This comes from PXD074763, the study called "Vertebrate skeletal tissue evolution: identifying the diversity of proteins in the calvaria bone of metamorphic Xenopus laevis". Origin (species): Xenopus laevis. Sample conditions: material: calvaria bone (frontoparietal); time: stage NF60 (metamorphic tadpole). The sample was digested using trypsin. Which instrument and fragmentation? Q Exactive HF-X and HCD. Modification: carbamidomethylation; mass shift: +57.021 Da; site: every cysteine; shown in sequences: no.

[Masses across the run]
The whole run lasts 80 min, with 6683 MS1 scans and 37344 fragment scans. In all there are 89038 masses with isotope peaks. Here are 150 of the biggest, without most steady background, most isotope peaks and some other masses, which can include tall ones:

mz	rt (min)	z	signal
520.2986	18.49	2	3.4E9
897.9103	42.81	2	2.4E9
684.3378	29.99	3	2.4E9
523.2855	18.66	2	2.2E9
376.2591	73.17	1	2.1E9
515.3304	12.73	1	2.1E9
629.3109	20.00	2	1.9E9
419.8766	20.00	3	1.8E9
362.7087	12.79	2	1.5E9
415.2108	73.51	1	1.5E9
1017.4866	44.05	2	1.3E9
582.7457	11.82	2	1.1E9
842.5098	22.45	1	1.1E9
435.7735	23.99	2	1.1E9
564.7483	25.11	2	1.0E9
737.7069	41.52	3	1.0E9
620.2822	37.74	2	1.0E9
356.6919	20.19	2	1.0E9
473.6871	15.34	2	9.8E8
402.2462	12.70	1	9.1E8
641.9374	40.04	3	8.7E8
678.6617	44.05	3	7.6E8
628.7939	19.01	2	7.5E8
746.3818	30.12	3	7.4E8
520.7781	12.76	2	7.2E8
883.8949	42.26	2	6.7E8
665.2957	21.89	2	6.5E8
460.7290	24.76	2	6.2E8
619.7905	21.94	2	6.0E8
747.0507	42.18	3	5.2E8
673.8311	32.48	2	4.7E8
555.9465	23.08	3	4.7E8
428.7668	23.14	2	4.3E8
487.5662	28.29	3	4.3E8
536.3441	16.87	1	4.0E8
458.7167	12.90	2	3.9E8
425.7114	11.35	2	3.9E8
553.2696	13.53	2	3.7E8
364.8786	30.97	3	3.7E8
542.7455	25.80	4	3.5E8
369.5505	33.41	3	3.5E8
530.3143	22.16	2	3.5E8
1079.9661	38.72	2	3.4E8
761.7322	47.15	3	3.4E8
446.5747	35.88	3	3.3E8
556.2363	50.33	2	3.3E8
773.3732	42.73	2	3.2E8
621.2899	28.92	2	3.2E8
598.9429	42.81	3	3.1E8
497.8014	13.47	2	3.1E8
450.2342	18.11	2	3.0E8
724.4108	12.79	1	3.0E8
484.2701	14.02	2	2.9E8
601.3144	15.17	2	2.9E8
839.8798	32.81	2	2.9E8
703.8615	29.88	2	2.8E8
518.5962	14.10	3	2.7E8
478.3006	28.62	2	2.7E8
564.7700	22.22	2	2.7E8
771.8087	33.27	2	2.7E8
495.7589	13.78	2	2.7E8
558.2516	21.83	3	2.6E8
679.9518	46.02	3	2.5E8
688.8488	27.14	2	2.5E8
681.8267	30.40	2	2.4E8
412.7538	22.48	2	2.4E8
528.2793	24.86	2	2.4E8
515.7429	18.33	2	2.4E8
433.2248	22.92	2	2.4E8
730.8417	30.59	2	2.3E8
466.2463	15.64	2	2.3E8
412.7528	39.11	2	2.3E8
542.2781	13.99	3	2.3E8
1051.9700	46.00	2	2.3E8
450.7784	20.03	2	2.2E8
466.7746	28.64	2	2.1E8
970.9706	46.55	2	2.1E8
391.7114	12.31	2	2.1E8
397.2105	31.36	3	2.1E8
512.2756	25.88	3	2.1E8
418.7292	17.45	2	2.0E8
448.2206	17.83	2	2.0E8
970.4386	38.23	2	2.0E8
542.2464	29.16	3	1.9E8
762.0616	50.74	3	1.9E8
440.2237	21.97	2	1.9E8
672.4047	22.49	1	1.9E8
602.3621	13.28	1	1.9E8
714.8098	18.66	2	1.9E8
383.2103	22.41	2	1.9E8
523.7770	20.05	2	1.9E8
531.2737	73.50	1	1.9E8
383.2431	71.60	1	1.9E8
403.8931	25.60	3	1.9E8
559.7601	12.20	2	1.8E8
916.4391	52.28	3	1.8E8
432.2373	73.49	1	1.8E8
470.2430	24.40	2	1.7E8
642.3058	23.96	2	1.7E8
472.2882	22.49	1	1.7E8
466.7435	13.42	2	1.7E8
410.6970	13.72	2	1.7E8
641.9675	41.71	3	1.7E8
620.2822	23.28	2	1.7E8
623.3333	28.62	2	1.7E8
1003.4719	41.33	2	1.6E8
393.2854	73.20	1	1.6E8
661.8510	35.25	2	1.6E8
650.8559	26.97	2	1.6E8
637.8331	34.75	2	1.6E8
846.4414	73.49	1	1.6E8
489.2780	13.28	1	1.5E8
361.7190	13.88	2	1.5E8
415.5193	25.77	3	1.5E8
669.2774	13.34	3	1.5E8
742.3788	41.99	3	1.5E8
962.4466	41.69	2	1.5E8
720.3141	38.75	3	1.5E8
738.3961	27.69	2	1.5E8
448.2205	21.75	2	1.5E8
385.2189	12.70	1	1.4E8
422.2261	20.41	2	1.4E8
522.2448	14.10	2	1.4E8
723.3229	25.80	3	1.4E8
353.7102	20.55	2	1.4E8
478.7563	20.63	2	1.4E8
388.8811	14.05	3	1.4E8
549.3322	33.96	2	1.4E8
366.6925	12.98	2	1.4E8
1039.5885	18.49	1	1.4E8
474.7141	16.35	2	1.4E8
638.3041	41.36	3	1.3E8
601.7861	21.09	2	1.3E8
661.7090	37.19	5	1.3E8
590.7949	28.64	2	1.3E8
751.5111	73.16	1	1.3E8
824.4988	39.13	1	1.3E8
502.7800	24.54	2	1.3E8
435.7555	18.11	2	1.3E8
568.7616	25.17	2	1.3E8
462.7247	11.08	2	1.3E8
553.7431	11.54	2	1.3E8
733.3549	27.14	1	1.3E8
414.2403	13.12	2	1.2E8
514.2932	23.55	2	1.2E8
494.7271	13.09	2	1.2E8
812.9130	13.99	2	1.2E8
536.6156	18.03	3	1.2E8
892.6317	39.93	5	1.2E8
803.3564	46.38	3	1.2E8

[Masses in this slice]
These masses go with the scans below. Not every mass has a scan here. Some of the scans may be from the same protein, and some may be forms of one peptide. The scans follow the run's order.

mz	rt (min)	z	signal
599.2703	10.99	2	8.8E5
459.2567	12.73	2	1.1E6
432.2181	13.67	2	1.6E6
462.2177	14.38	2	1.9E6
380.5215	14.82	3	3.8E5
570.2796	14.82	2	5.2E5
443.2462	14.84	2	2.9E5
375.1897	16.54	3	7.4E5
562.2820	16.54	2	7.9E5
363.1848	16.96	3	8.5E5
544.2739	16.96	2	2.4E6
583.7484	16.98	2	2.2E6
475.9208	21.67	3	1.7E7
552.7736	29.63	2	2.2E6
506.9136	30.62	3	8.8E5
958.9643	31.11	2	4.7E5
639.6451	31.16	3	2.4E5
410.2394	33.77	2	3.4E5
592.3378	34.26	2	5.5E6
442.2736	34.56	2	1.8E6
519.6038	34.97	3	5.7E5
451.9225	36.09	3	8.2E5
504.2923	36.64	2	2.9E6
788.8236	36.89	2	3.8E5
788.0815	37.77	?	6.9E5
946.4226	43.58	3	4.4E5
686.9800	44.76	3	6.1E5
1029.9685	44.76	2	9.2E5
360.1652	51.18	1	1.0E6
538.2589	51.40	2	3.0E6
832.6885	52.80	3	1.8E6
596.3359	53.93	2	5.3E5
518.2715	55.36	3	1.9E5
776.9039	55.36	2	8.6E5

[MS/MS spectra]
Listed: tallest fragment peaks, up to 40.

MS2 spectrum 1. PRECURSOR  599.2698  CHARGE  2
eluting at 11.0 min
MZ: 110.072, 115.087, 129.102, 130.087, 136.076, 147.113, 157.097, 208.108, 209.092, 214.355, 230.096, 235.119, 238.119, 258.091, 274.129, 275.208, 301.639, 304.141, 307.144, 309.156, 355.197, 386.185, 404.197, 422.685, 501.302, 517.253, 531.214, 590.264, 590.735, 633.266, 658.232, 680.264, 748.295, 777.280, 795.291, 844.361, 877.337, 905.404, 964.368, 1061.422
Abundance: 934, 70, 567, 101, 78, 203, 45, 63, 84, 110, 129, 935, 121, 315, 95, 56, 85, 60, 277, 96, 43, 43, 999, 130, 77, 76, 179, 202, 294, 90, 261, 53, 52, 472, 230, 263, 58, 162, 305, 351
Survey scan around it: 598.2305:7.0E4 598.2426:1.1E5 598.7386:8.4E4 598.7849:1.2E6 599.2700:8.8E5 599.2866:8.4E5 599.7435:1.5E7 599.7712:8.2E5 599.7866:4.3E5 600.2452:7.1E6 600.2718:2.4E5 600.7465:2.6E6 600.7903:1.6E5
First choice: QPGAPCSSHEK
How sure: 60%
Protein: Complement factor B (cfb.L, Q91900), if the peptide is right
Fragment ions: 110.072: H immonium | 129.102: y1-H2O | 844.361: y7 | 147.113: y1 | 590.264: p-H2O^2 | 422.685: y7^2 | 130.087: y1-NH3 | 209.092: b2-NH3 | 208.108: b2-H2O

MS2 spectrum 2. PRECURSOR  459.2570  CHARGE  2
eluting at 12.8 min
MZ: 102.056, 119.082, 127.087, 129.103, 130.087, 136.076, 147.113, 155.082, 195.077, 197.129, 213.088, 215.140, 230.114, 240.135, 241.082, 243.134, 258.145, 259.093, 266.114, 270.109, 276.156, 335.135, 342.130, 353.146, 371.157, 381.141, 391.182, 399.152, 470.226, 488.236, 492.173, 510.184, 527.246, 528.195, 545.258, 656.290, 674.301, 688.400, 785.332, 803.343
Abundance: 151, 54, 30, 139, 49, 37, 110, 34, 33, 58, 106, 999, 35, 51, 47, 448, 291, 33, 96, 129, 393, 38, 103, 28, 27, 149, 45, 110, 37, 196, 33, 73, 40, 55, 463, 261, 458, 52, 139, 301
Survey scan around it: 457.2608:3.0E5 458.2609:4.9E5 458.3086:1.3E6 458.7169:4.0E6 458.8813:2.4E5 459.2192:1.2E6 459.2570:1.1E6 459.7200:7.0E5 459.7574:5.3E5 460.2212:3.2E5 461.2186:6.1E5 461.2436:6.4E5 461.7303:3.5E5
First choice: not identified

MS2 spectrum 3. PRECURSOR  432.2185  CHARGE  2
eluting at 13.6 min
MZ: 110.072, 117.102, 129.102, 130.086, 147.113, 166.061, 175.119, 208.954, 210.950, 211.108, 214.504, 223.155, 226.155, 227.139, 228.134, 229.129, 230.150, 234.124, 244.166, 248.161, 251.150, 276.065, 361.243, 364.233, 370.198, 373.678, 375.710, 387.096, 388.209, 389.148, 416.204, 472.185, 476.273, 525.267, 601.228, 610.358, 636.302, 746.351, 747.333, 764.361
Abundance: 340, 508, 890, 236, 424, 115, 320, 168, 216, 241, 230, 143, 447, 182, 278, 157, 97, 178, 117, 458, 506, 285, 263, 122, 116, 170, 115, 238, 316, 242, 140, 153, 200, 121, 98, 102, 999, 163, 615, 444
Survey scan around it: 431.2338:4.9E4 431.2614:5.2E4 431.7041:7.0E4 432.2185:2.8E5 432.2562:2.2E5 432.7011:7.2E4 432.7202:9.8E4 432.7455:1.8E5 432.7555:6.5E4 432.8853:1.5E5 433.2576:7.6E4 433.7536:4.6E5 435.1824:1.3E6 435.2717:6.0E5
First choice: VQCDLTK
How sure: 99%
Protein: Complement factor B (cfb.L, Q91900)
Fragment ions: 636.302: y5 | 129.102: y1-H2O | 747.333: y6-NH3 | 248.161: y2 | 764.361: y6 | 147.113: y1 | 276.065: internal CD | 228.134: b2 | 361.243: y3 | 389.148: internal CDL | 211.108: b2-NH3 | 130.086: y1-NH3 | 476.273: y4 | 373.678: y6-H2O^2 | 746.351: y6-H2O | 230.150: y2-H2O

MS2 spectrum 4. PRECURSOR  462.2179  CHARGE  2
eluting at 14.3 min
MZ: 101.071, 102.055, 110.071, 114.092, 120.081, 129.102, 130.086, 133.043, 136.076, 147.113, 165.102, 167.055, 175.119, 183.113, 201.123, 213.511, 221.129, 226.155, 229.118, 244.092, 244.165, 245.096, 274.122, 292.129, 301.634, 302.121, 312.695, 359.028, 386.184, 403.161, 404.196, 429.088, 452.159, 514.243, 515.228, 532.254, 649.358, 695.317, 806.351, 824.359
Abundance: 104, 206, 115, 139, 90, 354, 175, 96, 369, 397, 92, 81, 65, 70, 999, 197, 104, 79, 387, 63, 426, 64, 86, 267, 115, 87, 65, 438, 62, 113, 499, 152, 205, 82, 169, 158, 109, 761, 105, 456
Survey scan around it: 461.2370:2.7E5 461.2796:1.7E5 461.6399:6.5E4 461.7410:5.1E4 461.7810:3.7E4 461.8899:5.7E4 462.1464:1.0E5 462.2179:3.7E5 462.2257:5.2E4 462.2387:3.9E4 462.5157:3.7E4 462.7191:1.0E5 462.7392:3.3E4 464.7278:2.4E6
First choice: VEYQCPK
How sure: 99%
Protein: Complement factor B (cfb.L, Q91900)
Fragment ions: 201.123: a2 | 695.317: y5 | 404.196: y3 | 824.359: y6 | 244.165: y2 | 147.113: y1 | 229.118: b2 | 136.076: Y immonium | 129.102: y1-H2O | 292.129: internal YQ | 102.055: E immonium | 452.159: internal YQC | 130.086: y1-NH3 | 515.228: y4-NH3 | 532.254: y4 | 806.351: y6-H2O | 101.071: Q immonium | 133.043: C(cam) immonium | 514.243: y4-H2O | 226.155: y2-H2O | 386.184: y3-H2O

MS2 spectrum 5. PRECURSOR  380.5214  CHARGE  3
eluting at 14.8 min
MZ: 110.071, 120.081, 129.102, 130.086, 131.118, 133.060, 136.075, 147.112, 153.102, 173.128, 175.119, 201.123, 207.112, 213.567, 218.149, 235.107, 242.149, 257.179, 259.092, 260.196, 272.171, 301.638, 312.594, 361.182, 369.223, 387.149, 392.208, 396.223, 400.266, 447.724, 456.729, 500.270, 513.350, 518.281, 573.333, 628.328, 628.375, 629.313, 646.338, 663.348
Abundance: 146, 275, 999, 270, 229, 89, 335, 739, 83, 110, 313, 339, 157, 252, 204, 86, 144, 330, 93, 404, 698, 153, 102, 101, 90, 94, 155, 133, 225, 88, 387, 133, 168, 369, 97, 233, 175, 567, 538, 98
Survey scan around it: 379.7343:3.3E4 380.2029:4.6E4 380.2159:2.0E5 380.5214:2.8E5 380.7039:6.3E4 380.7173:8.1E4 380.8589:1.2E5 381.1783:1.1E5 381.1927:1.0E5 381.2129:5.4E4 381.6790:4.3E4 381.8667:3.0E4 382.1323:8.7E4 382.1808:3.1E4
First choice: M[Oxidation]SNYDIKPR
How sure: 99%
Protein: Complement factor B (cfb.L, Q91900)
Fragment ions: 272.171: y2 | 136.075: Y immonium | 257.179: y4^2 | 175.119: y1 | 400.266: y3 | 628.375: y5 | 513.350: y4 | 396.223: y6^2

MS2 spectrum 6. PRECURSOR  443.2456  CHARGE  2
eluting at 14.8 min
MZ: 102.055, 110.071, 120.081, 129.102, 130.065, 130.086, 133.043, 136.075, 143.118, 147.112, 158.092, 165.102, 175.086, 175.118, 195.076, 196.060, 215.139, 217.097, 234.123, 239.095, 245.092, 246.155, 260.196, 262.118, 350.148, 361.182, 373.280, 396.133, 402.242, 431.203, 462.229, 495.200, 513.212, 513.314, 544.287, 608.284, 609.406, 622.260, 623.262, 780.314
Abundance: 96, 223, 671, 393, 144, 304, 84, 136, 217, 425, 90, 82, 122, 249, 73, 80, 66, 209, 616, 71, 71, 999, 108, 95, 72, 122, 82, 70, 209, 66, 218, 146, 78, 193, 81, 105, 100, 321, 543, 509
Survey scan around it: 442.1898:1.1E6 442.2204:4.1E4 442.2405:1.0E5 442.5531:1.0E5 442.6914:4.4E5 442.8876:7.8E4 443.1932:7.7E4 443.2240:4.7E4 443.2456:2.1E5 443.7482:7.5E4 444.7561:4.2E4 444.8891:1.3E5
First choice: EM[Oxidation]HVLIK
How sure: 80%
Protein: Complement factor B (cfb.L, Q91900), if the peptide is right
Fragment ions: 147.112: y1 | 129.102: y1-H2O | 130.086: y1-NH3 | 110.071: H immonium | 495.200: b4-H2O | 260.196: y2 | 608.284: b5-H2O | 609.406: y5 | 102.055: a1 | 373.280: y3 | 513.212: b4 | 350.148: b3-CH4SO | 396.133: b3-H2O

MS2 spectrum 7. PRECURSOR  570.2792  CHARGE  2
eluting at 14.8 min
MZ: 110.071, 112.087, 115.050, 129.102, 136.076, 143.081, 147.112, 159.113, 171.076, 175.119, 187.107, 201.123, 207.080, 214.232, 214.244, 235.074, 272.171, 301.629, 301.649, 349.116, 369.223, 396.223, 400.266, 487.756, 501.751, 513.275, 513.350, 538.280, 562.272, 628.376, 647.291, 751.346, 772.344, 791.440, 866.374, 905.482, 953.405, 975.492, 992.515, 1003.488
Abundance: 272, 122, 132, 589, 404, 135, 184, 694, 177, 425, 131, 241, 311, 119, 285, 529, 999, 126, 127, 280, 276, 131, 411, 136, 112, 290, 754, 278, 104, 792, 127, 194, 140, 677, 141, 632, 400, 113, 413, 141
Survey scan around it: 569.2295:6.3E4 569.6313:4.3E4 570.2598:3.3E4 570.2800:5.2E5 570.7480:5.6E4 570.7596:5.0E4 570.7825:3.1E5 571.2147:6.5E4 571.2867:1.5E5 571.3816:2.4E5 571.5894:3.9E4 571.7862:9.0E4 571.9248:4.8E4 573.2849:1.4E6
Same neutral mass as scan 5, at another charge and at about the same time. The peaks in common include that scan's y1, y2, y3, y4, y5 and y6^2.
First choice: M[Oxidation]SNYDIKPR
How sure: 99%
Protein: Complement factor B (cfb.L, Q91900)
Fragment ions: 272.171: y2 | 628.376: y5 | 513.350: y4 | 791.440: y6 | 905.482: y7 | 235.074: b2 | 175.119: y1 | 992.515: y8 | 400.266: y3 | 136.076: Y immonium | 207.080: a2 | 349.116: b3 | 538.280: p-CH4SO^2 | 171.076: b2-CH4SO | 487.756: y8-H2O^2 | 396.223: y6^2 | 112.087: R-NH3 immonium | 975.492: y8-NH3

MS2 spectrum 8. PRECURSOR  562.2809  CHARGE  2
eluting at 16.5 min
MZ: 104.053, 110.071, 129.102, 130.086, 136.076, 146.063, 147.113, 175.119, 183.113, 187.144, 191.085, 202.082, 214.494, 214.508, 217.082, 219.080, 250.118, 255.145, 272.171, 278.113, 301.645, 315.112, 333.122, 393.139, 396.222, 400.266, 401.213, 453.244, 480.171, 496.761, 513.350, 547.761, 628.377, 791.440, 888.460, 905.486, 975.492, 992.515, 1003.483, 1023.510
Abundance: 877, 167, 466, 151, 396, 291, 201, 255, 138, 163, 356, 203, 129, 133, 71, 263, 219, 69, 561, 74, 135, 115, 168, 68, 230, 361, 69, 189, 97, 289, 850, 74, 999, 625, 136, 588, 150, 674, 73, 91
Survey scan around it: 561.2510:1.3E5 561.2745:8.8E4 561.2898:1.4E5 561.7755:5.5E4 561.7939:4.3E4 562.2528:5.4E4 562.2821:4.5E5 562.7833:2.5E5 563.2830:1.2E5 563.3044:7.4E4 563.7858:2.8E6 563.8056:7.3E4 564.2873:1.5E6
Compared with scan 5, this peptide measures about 16.00 Da lighter. Recurring here: scan 5's y1, y2, y3, y4, y5 and y6^2.
First choice: MSNYDIKPR
How sure: 99%
Protein: Complement factor B (cfb.L, Q91900)
Fragment ions: 628.377: y5 | 104.053: M immonium | 513.350: y4 | 992.515: y8 | 791.440: y6 | 905.486: y7 | 272.171: y2 | 136.076: Y immonium | 400.266: y3 | 191.085: a2 | 496.761: y8^2 | 219.080: b2 | 175.119: y1 | 396.222: y6^2 | 250.118: internal NY-CO | 202.082: internal SN | 453.244: y7^2 | 333.122: b3 | 975.492: y8-NH3 | 888.460: y7-NH3 | 315.112: b3-H2O | 480.171: internal SNYD | 278.113: internal NY | 255.145: y2-NH3 | 393.139: internal NYD

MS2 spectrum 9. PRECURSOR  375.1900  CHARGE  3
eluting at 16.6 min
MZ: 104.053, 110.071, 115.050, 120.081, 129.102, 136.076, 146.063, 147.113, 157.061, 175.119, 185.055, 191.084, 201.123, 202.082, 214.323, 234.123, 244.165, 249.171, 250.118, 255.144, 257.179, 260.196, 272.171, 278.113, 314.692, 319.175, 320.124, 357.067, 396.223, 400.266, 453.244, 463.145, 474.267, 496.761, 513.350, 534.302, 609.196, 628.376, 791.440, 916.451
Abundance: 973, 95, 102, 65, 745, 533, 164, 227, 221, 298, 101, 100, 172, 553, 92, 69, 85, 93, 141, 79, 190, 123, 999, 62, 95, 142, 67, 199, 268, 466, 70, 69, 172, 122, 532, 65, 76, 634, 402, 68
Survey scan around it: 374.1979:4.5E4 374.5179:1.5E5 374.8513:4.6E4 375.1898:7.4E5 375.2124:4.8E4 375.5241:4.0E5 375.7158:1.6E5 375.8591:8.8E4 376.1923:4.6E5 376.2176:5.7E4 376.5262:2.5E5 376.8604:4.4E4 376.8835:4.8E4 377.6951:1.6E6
The same neutral mass as scan 8, in a different charge state and at about the same time. Shared peaks include scan 8's y2, y3, y4, y5, y6, y6^2, y7^2 and y8^2.
First choice: MSNYDIKPR
How sure: 99%
Protein: Complement factor B (cfb.L, Q91900)
Fragment ions: 272.171: y2 | 104.053: M immonium | 628.376: y5 | 202.082: internal SN | 136.076: Y immonium | 513.350: y4 | 400.266: y3 | 791.440: y6 | 175.119: y1 | 396.223: y6^2 | 257.179: y4^2 | 250.118: internal NY-CO | 496.761: y8^2 | 191.084: a2 | 314.692: y5^2 | 255.144: y2-NH3 | 453.244: y7^2 | 278.113: internal NY

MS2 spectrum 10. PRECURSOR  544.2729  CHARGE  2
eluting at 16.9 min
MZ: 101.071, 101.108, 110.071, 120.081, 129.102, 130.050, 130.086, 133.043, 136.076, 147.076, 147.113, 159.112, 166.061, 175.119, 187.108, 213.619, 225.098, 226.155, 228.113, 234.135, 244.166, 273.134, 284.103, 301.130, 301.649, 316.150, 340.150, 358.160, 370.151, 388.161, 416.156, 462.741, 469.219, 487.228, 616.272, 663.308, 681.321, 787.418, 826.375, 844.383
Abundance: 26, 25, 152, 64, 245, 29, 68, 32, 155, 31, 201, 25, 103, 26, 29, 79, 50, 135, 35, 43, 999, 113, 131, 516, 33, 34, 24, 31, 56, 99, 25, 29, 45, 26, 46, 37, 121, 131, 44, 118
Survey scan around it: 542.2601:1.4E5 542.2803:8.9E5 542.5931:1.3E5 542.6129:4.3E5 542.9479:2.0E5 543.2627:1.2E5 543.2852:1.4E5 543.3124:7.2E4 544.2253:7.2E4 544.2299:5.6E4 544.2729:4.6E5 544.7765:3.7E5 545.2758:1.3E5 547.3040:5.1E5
First choice: YHSVELDPK
How sure: 99%
Protein: Complement factor B (cfb.L, Q91900)
Fragment ions: 244.166: y2 | 301.130: b2 | 129.102: y1-H2O | 147.113: y1 | 136.076: Y immonium | 110.071: H immonium | 226.155: y2-H2O | 787.418: y7 | 844.383: b7 | 273.134: a2 | 388.161: b3 | 130.086: y1-NH3 | 370.151: b3-H2O | 225.098: internal HS | 616.272: b5 | 469.219: b4-H2O | 826.375: b7-H2O | 316.150: internal SVE | 358.160: internal ELD | 462.741: y8^2 | 187.108: internal SV | 487.228: b4 | 159.112: internal SV-CO | 101.108: K immonium | 340.150: internal ELD-H2O

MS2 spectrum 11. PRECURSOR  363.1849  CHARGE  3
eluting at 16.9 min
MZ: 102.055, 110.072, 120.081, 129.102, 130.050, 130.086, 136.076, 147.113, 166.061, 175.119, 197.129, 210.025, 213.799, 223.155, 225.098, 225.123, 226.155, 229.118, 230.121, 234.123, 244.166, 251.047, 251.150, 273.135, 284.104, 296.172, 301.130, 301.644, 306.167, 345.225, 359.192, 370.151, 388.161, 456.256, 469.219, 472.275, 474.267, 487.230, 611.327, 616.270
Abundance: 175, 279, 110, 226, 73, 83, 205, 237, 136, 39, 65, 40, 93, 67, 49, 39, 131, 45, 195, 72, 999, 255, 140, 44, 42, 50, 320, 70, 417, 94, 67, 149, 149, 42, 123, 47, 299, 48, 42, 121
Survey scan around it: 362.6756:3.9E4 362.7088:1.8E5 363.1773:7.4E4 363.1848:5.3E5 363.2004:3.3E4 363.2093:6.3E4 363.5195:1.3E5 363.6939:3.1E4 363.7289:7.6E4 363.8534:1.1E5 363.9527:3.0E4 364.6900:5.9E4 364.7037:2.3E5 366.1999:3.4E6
The same neutral mass as scan 10, in a different charge state and at about the same time. Shared peaks include that scan's b2, b3, b4, b5, y1 and y2.
First choice: YHSVELDPK
How sure: 99%
Protein: Complement factor B (cfb.L, Q91900)
Fragment ions: 244.166: y2 | 301.130: b2 | 110.072: H immonium | 147.113: y1 | 129.102: y1-H2O | 136.076: Y immonium | 102.055: E immonium | 370.151: b3-H2O | 388.161: b3 | 226.155: y2-H2O | 469.219: b4-H2O | 616.270: b5 | 130.086: y1-NH3 | 359.192: y3 | 225.098: internal HS | 487.230: b4 | 472.275: y4 | 229.118: internal VE | 273.135: a2

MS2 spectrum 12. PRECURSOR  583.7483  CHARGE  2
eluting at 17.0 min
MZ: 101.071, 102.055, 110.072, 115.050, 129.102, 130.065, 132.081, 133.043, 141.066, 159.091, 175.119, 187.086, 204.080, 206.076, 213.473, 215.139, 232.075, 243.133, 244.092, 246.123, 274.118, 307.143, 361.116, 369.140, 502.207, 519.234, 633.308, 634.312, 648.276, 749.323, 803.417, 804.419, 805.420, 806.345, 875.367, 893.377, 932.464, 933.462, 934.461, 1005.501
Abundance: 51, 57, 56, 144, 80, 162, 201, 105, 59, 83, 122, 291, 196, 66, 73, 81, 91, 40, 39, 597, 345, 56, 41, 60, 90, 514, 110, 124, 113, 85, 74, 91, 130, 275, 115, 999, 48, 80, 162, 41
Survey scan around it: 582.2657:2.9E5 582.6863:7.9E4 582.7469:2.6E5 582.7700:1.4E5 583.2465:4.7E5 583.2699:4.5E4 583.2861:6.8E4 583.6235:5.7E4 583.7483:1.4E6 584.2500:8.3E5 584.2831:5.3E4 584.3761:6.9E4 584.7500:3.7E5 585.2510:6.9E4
First choice: SWSGTEPSCR
How sure: 99%
Protein: Complement factor B (cfb.L, Q91900)
Fragment ions: 893.377: y8 | 246.123: a2 | 519.234: y4 | 274.118: b2 | 806.345: y7 | 175.119: y1 | 875.367: y8-H2O | 648.276: y5 | 133.043: C(cam) immonium | 502.207: y4-NH3 | 749.323: y6 | 159.091: W immonium | 102.055: E immonium

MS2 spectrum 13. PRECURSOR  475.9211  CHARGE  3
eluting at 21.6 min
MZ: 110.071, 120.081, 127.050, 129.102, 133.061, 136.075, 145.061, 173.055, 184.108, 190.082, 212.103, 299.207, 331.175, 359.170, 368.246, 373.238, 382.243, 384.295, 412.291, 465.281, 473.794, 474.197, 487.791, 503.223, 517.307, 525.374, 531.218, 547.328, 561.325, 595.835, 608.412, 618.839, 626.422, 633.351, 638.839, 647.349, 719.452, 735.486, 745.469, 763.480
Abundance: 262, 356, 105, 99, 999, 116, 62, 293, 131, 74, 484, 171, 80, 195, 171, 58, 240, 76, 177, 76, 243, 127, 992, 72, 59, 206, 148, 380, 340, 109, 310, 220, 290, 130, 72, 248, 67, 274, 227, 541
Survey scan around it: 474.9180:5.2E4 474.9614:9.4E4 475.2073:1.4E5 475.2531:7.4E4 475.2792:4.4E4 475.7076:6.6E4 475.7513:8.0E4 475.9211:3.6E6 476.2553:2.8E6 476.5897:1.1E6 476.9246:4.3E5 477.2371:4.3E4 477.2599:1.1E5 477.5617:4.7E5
First choice: unidentified

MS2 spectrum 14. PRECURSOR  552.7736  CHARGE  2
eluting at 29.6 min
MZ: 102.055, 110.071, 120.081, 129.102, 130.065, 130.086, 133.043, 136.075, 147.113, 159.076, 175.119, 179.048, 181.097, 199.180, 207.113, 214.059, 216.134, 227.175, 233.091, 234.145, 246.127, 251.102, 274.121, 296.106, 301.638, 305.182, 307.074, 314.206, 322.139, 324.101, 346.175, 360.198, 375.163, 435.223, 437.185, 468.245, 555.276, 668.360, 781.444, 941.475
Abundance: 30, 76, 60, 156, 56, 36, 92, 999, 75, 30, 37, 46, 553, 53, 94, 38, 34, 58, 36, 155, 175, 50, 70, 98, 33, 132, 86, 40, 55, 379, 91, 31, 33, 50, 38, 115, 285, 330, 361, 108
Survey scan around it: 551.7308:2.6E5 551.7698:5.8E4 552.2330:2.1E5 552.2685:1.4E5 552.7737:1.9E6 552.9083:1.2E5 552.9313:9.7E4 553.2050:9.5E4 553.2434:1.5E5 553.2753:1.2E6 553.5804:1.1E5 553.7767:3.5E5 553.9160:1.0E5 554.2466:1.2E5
First choice: YCIISYASK
How sure: 99%
Protein: Complement factor B (cfb.L, Q91900)
Fragment ions: 136.075: Y immonium | 324.101: b2 | 781.444: y7 | 668.360: y6 | 555.276: y5 | 246.127: internal CI-CO | 129.102: y1-H2O | 234.145: y2 | 305.182: y3 | 468.245: y4 | 941.475: y8 | 296.106: a2 | 133.043: C(cam) immonium | 147.113: y1 | 274.121: internal CI | 227.175: internal II | 322.139: internal SYA | 199.180: internal II-CO | 251.102: internal SY | 435.223: internal ISYA | 314.206: internal IIS | 437.185: b3 | 233.091: internal SY-H2O | 130.086: y1-NH3 | 216.134: y2-H2O | 159.076: internal AS

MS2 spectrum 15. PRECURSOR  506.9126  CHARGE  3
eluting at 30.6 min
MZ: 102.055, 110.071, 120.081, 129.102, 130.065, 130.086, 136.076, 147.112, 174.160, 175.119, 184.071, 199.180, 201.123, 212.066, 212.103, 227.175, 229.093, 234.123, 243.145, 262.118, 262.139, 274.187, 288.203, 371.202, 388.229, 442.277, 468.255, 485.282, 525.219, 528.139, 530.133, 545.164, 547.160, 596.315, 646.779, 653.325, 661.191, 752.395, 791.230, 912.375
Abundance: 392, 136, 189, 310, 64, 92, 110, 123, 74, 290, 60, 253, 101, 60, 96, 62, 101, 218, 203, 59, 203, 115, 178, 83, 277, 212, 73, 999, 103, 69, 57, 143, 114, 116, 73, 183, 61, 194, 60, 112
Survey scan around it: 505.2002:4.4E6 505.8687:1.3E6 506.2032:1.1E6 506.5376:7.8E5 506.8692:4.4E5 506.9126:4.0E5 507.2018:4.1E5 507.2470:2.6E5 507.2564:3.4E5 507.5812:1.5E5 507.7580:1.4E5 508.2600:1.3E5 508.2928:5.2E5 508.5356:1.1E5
First choice: ILTAAHCFDLDDK
How sure: 90%
Protein: Complement factor B (cfb.L, Q91900)
Fragment ions: 129.102: y1-H2O | 199.180: a2 | 262.139: y2 | 120.081: F immonium | 110.071: H immonium | 147.112: y1 | 912.375: y7 | 525.219: y8^2 | 130.086: y1-NH3 | 646.779: y11^2 | 227.175: b2

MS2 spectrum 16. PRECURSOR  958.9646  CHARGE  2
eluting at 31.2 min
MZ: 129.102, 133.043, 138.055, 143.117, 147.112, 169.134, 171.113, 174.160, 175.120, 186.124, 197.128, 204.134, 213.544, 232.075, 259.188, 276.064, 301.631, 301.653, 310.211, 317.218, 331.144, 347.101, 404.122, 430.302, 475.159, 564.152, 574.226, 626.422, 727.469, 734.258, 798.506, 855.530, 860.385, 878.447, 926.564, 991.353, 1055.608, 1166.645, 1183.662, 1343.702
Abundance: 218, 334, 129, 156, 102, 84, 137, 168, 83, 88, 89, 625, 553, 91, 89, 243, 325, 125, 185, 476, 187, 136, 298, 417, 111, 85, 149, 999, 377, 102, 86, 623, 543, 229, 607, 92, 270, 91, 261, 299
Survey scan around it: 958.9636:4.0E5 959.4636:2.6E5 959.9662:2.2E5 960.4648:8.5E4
First choice: VACDQCQEAGATPVLLGK
How sure: 99%
Protein: Inhibin beta A chain (inhba.L, A0A1L8FWM6)
Fragment ions: 626.422: y6 | 204.134: y2 | 855.530: y9 | 926.564: y10 | 317.218: y3 | 430.302: y4 | 727.469: y7 | 133.043: C(cam) immonium | 1343.702: y13 | 404.122: internal CDQ | 1055.608: y11 | 1183.662: y12 | 276.064: internal CD | 129.102: y1-H2O | 331.144: b3 | 310.211: internal PVL | 143.117: a2 | 574.226: b5 | 171.113: b2 | 347.101: internal ACD | 475.159: internal ACDQ | 734.258: b6 | 147.112: y1 | 991.353: b8 | 1166.645: y12-NH3 | 232.075: internal AC | 197.128: internal PV | 186.124: y2-H2O | 798.506: y8 | 564.152: internal CDQC | 169.134: internal PV-CO

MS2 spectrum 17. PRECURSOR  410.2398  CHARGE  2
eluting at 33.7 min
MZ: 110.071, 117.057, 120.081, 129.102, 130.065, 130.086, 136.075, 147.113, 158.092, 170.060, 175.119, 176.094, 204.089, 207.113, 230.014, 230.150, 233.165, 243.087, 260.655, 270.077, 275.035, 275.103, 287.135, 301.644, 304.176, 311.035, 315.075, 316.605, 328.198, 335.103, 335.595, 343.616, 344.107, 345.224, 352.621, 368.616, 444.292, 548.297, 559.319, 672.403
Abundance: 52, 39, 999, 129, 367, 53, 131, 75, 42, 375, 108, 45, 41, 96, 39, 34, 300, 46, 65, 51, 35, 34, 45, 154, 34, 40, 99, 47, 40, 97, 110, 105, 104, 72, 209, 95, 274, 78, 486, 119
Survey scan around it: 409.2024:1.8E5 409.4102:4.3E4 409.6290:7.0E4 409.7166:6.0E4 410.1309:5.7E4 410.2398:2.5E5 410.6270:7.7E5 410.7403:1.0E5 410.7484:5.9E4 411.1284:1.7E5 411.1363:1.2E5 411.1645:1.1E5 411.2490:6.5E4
First choice: FLDVGIR
How sure: 99%
Protein: Complement factor B (cfb.L, Q91900)
Fragment ions: 120.081: F immonium | 559.319: y5 | 233.165: a2 | 444.292: y4 | 672.403: y6 | 175.119: y1 | 345.224: y3 | 158.092: y1-NH3 | 328.198: y3-NH3

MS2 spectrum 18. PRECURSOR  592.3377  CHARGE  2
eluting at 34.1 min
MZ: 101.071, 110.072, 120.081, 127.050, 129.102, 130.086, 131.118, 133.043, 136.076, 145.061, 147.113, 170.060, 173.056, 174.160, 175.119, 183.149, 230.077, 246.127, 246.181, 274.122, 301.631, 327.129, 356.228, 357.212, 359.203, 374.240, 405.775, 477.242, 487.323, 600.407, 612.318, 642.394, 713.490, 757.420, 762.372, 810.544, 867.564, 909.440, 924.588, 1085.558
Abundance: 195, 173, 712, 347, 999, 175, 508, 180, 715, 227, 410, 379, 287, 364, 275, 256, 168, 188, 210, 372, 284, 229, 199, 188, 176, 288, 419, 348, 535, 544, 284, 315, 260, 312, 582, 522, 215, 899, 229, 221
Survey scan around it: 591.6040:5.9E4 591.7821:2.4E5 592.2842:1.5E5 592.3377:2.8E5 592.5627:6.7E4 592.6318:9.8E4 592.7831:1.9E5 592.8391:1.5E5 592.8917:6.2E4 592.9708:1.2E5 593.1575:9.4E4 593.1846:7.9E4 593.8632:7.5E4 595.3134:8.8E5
First choice: GDSGGPLLIQVK
How sure: 99%
Protein: Complement factor B (cfb.L, Q91900)
Fragment ions: 129.102: y1-H2O | 600.407: y5 | 487.323: y4 | 810.544: y7 | 405.775: y7^2 | 147.113: y1 | 374.240: y3 | 173.056: b2 | 713.490: y6 | 924.588: y9 | 145.061: a2 | 867.564: y8 | 246.181: y2 | 356.228: y3-H2O | 101.071: Q immonium | 357.212: y3-NH3 | 130.086: y1-NH3

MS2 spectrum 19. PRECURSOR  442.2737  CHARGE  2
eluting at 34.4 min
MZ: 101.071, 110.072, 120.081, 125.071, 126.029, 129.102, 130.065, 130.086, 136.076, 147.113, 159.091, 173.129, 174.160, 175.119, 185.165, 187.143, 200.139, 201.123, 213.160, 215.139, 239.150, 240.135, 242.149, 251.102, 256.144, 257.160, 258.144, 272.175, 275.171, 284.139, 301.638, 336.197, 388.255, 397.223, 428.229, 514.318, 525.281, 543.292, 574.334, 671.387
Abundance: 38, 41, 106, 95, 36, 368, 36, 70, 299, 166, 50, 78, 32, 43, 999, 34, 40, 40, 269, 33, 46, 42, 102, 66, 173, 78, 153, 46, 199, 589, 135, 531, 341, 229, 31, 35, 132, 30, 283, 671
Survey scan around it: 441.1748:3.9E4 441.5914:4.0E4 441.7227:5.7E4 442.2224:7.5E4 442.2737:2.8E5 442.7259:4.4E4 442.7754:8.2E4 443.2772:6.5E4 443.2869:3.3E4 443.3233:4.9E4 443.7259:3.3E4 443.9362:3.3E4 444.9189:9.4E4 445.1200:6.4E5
First choice: VLPWIQK
How sure: 85%
Protein: Complement factor B (cfb.L, Q91900)
Fragment ions: 185.165: a2 | 671.387: y5 | 284.139: internal PW | 336.197: y5^2 | 129.102: y1-H2O | 388.255: y3 | 574.334: y4 | 213.160: b2 | 397.223: internal LPW | 275.171: y2 | 256.144: internal PW-CO | 147.113: y1 | 258.144: y2-NH3 | 525.281: internal PWIQ | 242.149: internal IQ | 257.160: y2-H2O | 130.086: y1-NH3 | 159.091: W immonium | 101.071: Q immonium | 428.229: internal WIQ

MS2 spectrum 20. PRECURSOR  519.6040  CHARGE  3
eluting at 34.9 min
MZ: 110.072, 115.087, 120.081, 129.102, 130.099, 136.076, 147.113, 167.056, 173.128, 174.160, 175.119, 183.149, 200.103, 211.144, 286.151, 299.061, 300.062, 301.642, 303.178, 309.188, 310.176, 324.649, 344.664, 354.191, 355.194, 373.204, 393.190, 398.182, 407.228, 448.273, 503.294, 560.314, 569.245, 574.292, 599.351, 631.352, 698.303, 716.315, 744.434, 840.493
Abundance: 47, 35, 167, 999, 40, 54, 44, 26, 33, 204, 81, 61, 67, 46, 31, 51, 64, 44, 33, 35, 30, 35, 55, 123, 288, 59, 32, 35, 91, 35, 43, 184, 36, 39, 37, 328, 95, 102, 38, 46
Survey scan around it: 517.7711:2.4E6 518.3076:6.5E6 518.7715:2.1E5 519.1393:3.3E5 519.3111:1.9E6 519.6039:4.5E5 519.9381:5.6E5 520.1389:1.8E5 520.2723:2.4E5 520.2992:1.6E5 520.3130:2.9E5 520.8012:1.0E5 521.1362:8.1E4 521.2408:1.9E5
First choice: SGWHTFPIAGSIQR
How sure: 99%
Protein: Inhibin beta A chain (inhba.L, A0A1L8FWM6)
Fragment ions: 631.352: y6 | 560.314: y5 | 120.081: F immonium | 716.315: b6 | 698.303: b6-H2O | 175.119: y1 | 110.072: H immonium | 503.294: y4 | 744.434: y7 | 569.245: b5 | 398.182: b7-H2O^2 | 303.178: y2 | 286.151: y2-NH3

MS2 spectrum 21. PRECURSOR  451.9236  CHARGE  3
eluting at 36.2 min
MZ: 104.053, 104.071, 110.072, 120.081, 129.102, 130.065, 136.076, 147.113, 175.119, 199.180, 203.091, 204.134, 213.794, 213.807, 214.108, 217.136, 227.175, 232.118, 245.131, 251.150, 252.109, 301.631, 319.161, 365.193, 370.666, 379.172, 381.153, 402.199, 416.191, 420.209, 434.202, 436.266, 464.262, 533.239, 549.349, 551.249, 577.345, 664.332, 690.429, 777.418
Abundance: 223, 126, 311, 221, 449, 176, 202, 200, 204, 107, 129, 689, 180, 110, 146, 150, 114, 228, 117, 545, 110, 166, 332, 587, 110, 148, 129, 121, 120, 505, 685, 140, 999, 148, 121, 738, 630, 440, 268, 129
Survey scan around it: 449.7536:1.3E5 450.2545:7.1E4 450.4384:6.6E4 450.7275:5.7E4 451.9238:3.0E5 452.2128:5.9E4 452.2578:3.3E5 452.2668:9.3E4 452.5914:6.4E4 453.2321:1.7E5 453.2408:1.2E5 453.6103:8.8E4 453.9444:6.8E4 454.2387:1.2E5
First choice: IHNVILLMTDGK
How sure: 99%
Protein: Complement factor B (cfb.L, Q91900)
Fragment ions: 464.262: b4 | 551.249: y5 | 204.134: y2 | 577.345: b5 | 365.193: b3 | 251.150: b2 | 420.209: y4 | 129.102: y1-H2O | 664.332: y6 | 319.161: y3 | 110.072: H immonium | 690.429: b6 | 104.053: M immonium | 147.113: y1 | 217.136: internal LM-CO | 533.239: y5-H2O | 436.266: a4 | 777.418: y7 | 402.199: y4-H2O | 549.349: a5 | 245.131: internal LM | 227.175: internal IL | 252.109: internal HN | 199.180: internal IL-CO

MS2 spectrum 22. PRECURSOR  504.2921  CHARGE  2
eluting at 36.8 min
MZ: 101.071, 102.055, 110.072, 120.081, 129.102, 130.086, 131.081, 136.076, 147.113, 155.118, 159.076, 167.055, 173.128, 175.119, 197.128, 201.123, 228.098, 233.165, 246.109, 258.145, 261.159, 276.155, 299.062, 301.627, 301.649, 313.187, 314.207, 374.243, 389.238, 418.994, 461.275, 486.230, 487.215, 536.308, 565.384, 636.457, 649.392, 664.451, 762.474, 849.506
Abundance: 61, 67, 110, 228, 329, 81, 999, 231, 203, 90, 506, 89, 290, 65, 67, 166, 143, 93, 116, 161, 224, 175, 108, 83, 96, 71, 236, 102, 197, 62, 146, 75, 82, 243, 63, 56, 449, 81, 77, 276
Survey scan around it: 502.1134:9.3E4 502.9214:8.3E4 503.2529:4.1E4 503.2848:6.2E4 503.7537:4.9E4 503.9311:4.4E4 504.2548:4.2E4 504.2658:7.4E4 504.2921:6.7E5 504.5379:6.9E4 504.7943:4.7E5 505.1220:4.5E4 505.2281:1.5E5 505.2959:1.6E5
First choice: SASILFIEK
How sure: 99%
Protein: Complement factor B (cfb.L, Q91900)
Fragment ions: 131.081: a2 | 159.076: b2 | 649.392: y5 | 129.102: y1-H2O | 173.128: internal SI-CO | 849.506: y7 | 536.308: y4 | 314.207: internal SIL | 120.081: F immonium | 261.159: internal LF | 147.113: y1 | 389.238: y3 | 276.155: y2 | 201.123: internal SI | 258.145: y2-H2O | 461.275: internal SILF | 228.098: b3-H2O | 246.109: b3 | 374.243: internal ILF | 233.165: internal LF-CO | 130.086: y1-NH3 | 762.474: y6 | 102.055: E immonium

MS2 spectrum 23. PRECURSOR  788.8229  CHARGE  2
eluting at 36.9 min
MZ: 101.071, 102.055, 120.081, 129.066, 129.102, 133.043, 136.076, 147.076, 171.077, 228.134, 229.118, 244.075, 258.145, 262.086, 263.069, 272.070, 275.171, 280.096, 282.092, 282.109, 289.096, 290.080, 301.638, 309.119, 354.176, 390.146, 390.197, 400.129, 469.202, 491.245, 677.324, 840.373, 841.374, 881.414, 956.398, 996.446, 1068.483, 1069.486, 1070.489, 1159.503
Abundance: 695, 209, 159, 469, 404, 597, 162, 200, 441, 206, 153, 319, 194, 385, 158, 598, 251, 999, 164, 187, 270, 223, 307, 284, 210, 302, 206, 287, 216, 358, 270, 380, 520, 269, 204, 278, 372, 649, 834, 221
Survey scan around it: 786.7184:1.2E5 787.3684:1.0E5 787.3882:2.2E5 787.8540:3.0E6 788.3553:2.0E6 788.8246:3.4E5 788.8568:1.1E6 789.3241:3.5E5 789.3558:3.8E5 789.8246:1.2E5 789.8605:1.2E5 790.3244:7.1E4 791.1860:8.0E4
First choice: ECQYN[Deamidated]GFWTDQK
How sure: 99%
Protein: Complement factor B (cfb.L, Q91900)
Fragment ions: 101.071: Q immonium | 272.070: b2-H2O | 133.043: C(cam) immonium | 129.102: y1-H2O | 262.086: a2 | 491.245: y4 | 390.146: a3 | 400.129: b3-H2O | 996.446: y8 | 677.324: y5 | 881.414: y7 | 275.171: y2 | 290.080: b2 | 1159.503: y9 | 102.055: a1 | 390.197: y3 | 258.145: y2-NH3 | 136.076: Y immonium | 120.081: F immonium

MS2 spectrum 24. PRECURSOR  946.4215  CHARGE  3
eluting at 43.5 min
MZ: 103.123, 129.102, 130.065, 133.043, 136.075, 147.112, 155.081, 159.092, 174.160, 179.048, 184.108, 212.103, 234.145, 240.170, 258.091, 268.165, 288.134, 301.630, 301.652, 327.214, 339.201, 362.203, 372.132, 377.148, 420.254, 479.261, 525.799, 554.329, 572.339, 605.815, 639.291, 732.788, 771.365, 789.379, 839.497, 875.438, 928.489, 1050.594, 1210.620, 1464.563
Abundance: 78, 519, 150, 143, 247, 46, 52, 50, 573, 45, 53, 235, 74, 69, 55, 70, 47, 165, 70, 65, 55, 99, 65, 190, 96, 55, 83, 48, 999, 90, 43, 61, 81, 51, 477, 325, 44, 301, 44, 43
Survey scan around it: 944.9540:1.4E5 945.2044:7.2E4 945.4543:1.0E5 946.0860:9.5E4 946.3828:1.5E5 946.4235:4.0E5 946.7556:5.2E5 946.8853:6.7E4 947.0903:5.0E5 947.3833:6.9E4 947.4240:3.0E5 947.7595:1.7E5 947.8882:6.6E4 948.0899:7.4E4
First choice: WTGETTICDDNNGYCPNPGIPIGASK
How sure: 90%
Protein: Complement factor B (cfb.L, Q91900)
Fragment ions: 572.339: y6 | 129.102: y1-H2O | 839.497: y9 | 1050.594: y11 | 136.075: Y immonium | 212.103: internal PN | 133.043: C(cam) immonium | 362.203: y4 | 420.254: y9^2 | 605.815: y12^2 | 525.799: y11^2 | 771.365: b7-H2O | 234.145: y2 | 268.165: internal PGI | 372.132: internal CPN | 479.261: internal PNPGI | 339.201: internal PIGA | 258.091: internal CP | 184.108: internal PN-CO | 155.081: internal PG | 789.379: b7 | 159.092: W immonium | 554.329: y6-H2O | 288.134: b2 | 147.112: y1 | 1210.620: y12 | 1464.563: b13

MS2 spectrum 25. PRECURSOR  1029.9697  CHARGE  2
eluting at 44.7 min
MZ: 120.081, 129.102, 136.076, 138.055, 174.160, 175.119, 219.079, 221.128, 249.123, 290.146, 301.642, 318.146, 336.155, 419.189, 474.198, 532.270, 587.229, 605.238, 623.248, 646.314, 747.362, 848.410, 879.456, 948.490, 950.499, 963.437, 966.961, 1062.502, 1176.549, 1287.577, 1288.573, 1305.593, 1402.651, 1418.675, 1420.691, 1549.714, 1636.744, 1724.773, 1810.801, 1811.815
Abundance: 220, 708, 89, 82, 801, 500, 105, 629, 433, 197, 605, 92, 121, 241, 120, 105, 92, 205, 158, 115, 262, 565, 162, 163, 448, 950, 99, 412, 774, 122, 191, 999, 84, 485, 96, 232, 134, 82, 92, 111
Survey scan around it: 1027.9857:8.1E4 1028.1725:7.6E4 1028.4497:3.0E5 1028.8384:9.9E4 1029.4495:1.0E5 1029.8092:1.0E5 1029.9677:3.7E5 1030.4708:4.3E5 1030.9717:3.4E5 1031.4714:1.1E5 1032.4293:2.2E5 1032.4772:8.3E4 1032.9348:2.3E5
First choice: TFSSSMLENVDTTNLEDR
How sure: 99%
Protein: Complement factor B (cfb.L, Q91900)
Fragment ions: 1305.593: y11 | 963.437: y8 | 1176.549: y10 | 221.128: a2 | 848.410: y7 | 175.119: y1 | 1418.675: y12 | 249.123: b2 | 1062.502: y9 | 747.362: y6 | 419.189: y3 | 1549.714: y13 | 120.081: F immonium | 290.146: y2 | 1288.573: y11-NH3 | 623.248: b6-H2O | 1636.744: y14 | 1287.577: y11-H2O | 336.155: b3 | 646.314: y5 | 1811.815: y16+i | 219.079: internal SM | 532.270: y4 | 318.146: b3-H2O | 1810.801: y16

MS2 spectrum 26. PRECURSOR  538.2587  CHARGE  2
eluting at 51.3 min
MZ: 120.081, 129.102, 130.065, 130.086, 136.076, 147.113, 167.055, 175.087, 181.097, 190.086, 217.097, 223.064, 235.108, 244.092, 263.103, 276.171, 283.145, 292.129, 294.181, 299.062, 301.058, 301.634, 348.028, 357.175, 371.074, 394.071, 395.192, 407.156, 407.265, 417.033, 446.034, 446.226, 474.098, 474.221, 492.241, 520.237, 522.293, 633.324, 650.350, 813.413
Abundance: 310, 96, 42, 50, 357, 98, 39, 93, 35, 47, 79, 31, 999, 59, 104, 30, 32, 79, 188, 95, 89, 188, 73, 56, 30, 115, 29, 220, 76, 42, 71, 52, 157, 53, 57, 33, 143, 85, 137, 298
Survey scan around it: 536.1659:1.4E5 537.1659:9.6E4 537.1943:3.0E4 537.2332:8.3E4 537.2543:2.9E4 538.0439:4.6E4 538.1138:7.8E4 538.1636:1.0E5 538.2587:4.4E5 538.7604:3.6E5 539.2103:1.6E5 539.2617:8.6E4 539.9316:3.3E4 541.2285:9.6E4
First choice: DFYQDIFK
How sure: 99%
Protein: Complement factor B (cfb.L, Q91900)
Fragment ions: 235.108: a2 | 136.076: Y immonium | 120.081: F immonium | 813.413: y6 | 407.156: internal YQD | 294.181: y2 | 522.293: y4 | 650.350: y5 | 263.103: b2 | 147.113: y1 | 129.102: y1-H2O | 633.324: y5-NH3 | 292.129: internal YQ | 407.265: y3 | 244.092: internal QD | 357.175: internal QDI | 130.086: y1-NH3 | 520.237: internal YQDI | 276.171: y2-H2O

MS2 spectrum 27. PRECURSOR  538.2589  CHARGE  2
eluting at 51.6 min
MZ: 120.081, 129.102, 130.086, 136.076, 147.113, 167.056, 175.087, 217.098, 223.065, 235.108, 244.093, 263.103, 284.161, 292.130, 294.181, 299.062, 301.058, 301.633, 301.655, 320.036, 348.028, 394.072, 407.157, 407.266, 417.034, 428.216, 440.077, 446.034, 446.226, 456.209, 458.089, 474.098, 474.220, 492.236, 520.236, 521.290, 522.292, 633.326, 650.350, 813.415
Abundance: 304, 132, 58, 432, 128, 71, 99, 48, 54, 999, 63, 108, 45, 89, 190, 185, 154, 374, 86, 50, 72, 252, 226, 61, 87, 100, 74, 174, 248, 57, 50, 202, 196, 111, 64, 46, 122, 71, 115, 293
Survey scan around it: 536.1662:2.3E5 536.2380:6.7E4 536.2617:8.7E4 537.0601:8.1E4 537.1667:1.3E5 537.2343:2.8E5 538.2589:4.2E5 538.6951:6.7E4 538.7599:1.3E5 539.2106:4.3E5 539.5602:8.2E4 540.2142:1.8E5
The same precursor as scan 26 and at about the same time. Recurring here: scan 26's b2, y1, y2, y3, y4, y5 and y6.
First choice: DFYQDIFK
How sure: 99%
Protein: Complement factor B (cfb.L, Q91900)
Fragment ions: 235.108: a2 | 136.076: Y immonium | 120.081: F immonium | 813.415: y6 | 407.157: internal YQD | 294.181: y2 | 129.102: y1-H2O | 147.113: y1 | 522.292: y4 | 650.350: y5 | 263.103: b2 | 292.130: internal YQ | 633.326: y5-NH3 | 244.093: internal QD | 407.266: y3 | 130.086: y1-NH3

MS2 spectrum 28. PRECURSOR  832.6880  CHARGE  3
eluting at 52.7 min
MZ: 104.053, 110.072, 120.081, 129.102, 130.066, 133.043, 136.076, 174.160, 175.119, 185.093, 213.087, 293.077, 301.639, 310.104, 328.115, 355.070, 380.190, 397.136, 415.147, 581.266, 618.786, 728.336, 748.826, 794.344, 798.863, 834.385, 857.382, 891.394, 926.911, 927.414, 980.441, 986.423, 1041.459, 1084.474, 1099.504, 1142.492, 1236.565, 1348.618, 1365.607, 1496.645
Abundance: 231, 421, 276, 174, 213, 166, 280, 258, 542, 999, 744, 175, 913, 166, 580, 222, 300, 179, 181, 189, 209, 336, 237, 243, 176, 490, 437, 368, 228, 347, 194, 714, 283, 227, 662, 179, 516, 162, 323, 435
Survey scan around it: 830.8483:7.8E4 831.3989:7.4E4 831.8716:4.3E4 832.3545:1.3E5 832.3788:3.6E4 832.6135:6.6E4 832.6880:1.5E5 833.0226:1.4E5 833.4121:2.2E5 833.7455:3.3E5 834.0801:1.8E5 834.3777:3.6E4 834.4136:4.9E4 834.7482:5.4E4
First choice: DPDSNNADAVMEHLEEFQYDR with an M+1 precursor
How sure: 99%
Protein: Complement factor B (cfb.L, Q91900)
Fragment ions: 185.093: a2 | 213.087: b2 | 986.423: y7 | 1099.504: y8 | 328.115: b3 | 175.119: y1 | 1236.565: y9 | 857.382: y6 | 1496.645: y11 | 110.072: H immonium | 891.394: y14^2 | 927.414: y15^2+i | 728.336: y5 | 1365.607: y10 | 380.190: internal EHL | 136.076: Y immonium | 120.081: F immonium | 748.826: y11^2 | 104.053: M immonium | 926.911: y15^2 | 1084.474: y18^2 | 618.786: y9^2 | 581.266: y4 | 415.147: b4 | 397.136: b4-H2O | 310.104: b3-H2O

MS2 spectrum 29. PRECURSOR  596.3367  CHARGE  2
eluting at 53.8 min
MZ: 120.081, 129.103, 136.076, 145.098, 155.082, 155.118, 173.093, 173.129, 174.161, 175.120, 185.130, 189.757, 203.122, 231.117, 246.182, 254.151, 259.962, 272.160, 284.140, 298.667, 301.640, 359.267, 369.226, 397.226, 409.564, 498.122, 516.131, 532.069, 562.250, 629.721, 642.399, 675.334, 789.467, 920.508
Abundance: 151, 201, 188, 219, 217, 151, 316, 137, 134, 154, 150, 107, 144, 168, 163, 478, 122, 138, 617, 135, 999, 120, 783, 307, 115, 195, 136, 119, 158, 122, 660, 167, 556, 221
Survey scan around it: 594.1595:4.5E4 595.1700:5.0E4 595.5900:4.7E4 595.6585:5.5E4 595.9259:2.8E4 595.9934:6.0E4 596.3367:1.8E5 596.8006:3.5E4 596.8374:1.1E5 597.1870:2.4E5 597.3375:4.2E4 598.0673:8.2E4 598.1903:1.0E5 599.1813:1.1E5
First choice: ATVMFPWIVK
How sure: 90%
Protein: Complement factor B (cfb.L, Q91900)
Fragment ions: 642.399: y5 | 789.467: y6 | 254.151: b3-H2O | 173.093: b2 | 397.226: internal PWI | 920.508: y7 | 145.098: a2 | 155.082: b2-H2O | 129.103: y1-H2O | 246.182: y2 | 562.250: internal MFPW | 120.081: F immonium | 272.160: b3 | 359.267: y3

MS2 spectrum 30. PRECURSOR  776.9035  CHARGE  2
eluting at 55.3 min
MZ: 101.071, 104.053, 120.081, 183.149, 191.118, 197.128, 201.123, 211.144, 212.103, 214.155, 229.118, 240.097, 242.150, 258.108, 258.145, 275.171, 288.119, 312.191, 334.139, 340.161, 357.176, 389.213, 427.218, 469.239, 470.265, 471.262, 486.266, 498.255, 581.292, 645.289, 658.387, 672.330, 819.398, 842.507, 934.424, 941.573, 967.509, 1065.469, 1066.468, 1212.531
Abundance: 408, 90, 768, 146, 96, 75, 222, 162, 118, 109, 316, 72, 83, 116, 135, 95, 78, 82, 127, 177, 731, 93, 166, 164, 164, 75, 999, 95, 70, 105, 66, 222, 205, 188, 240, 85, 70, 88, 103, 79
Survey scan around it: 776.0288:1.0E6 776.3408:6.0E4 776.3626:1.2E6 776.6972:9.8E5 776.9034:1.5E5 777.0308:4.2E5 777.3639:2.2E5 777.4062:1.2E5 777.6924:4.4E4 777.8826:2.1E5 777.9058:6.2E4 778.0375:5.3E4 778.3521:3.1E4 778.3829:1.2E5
First choice: AFDYDVALLELQR
How sure: 90%
Protein: Complement factor B (cfb.L, Q91900)
Fragment ions: 120.081: F immonium | 101.071: Q immonium | 842.507: y7 | 334.139: b3 | 191.118: a2 | 941.573: y8 | 658.387: y5
Further peaks fit a co-eluting peptide: VEQLPLTDAM[Oxidation]FMDFGEPNQK/3 at m/z 776.03, with 229.118: b2 | 275.171: y2 | 357.176: b3 | 389.213: y3 | 486.266: y4 | 672.330: y6 | 819.398: y7 | 934.424: y8 | 967.509: b9 | 1065.469: y9 | 1212.531: y10

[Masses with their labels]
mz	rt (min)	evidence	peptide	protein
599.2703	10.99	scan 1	QPGAPCSSHEK (uncertain)	cfb.L, if the peptide is right
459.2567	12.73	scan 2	unknown	-
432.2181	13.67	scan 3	VQCDLTK	cfb.L
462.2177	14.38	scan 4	VEYQCPK	cfb.L
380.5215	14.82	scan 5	M[Oxidation]SNYDIKPR	cfb.L
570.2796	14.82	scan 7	M[Oxidation]SNYDIKPR	cfb.L
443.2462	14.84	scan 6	EM[Oxidation]HVLIK (uncertain)	cfb.L, if the peptide is right
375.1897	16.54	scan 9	MSNYDIKPR	cfb.L
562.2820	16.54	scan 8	MSNYDIKPR	cfb.L
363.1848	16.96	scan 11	YHSVELDPK	cfb.L
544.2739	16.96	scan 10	YHSVELDPK	cfb.L
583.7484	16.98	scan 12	SWSGTEPSCR	cfb.L
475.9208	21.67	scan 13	unknown	-
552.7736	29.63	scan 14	YCIISYASK	cfb.L
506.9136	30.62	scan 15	ILTAAHCFDLDDK	cfb.L
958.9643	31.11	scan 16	VACDQCQEAGATPVLLGK	inhba.L
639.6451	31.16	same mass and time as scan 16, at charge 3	VACDQCQEAGATPVLLGK	inhba.L
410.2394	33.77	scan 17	FLDVGIR	cfb.L
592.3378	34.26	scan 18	GDSGGPLLIQVK	cfb.L
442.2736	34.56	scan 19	VLPWIQK	cfb.L
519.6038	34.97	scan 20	SGWHTFPIAGSIQR	inhba.L
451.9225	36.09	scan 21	IHNVILLMTDGK	cfb.L
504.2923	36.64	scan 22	SASILFIEK	cfb.L
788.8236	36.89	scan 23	ECQYN[Deamidated]GFWTDQK	cfb.L
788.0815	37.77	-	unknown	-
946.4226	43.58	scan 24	WTGETTICDDNNGYCPNPGIPIGASK	cfb.L
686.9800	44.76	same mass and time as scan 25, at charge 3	TFSSSMLENVDTTNLEDR	cfb.L
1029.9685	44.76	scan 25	TFSSSMLENVDTTNLEDR	cfb.L
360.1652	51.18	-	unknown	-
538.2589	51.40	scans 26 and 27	DFYQDIFK	cfb.L
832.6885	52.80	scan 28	DPDSNNADAVMEHLEEFQYDR with an M+1 precursor	cfb.L
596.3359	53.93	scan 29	ATVMFPWIVK	cfb.L
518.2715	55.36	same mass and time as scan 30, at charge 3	AFDYDVALLELQR	cfb.L
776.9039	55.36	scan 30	AFDYDVALLELQR	cfb.L

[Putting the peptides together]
- Scans 3, 4, 5, 7, 8, 9, 10, 11, 12, 14, 15, 17, 18, 19, 21, 22, 23, 24, 25, 26, 27, 28, 29 and 30: 19 peptides of Complement factor B (cfb.L, Q91900). These scans cover residues 16-22, 42-48, 59-70, 128-153, 187-196, 210-227, 262-288, 297-317, 356-367, 384-390, 459-467, 470-479, 500-512, 549-561, 676-687 and 719-733 of its 747 residues. Scans 1 and 6 may belong here too.
- Scans 16 and 20: 2 peptides of Inhibin beta A chain (inhba.L, A0A1L8FWM6). These scans cover residues 207-220 and 233-250 of its 411 residues.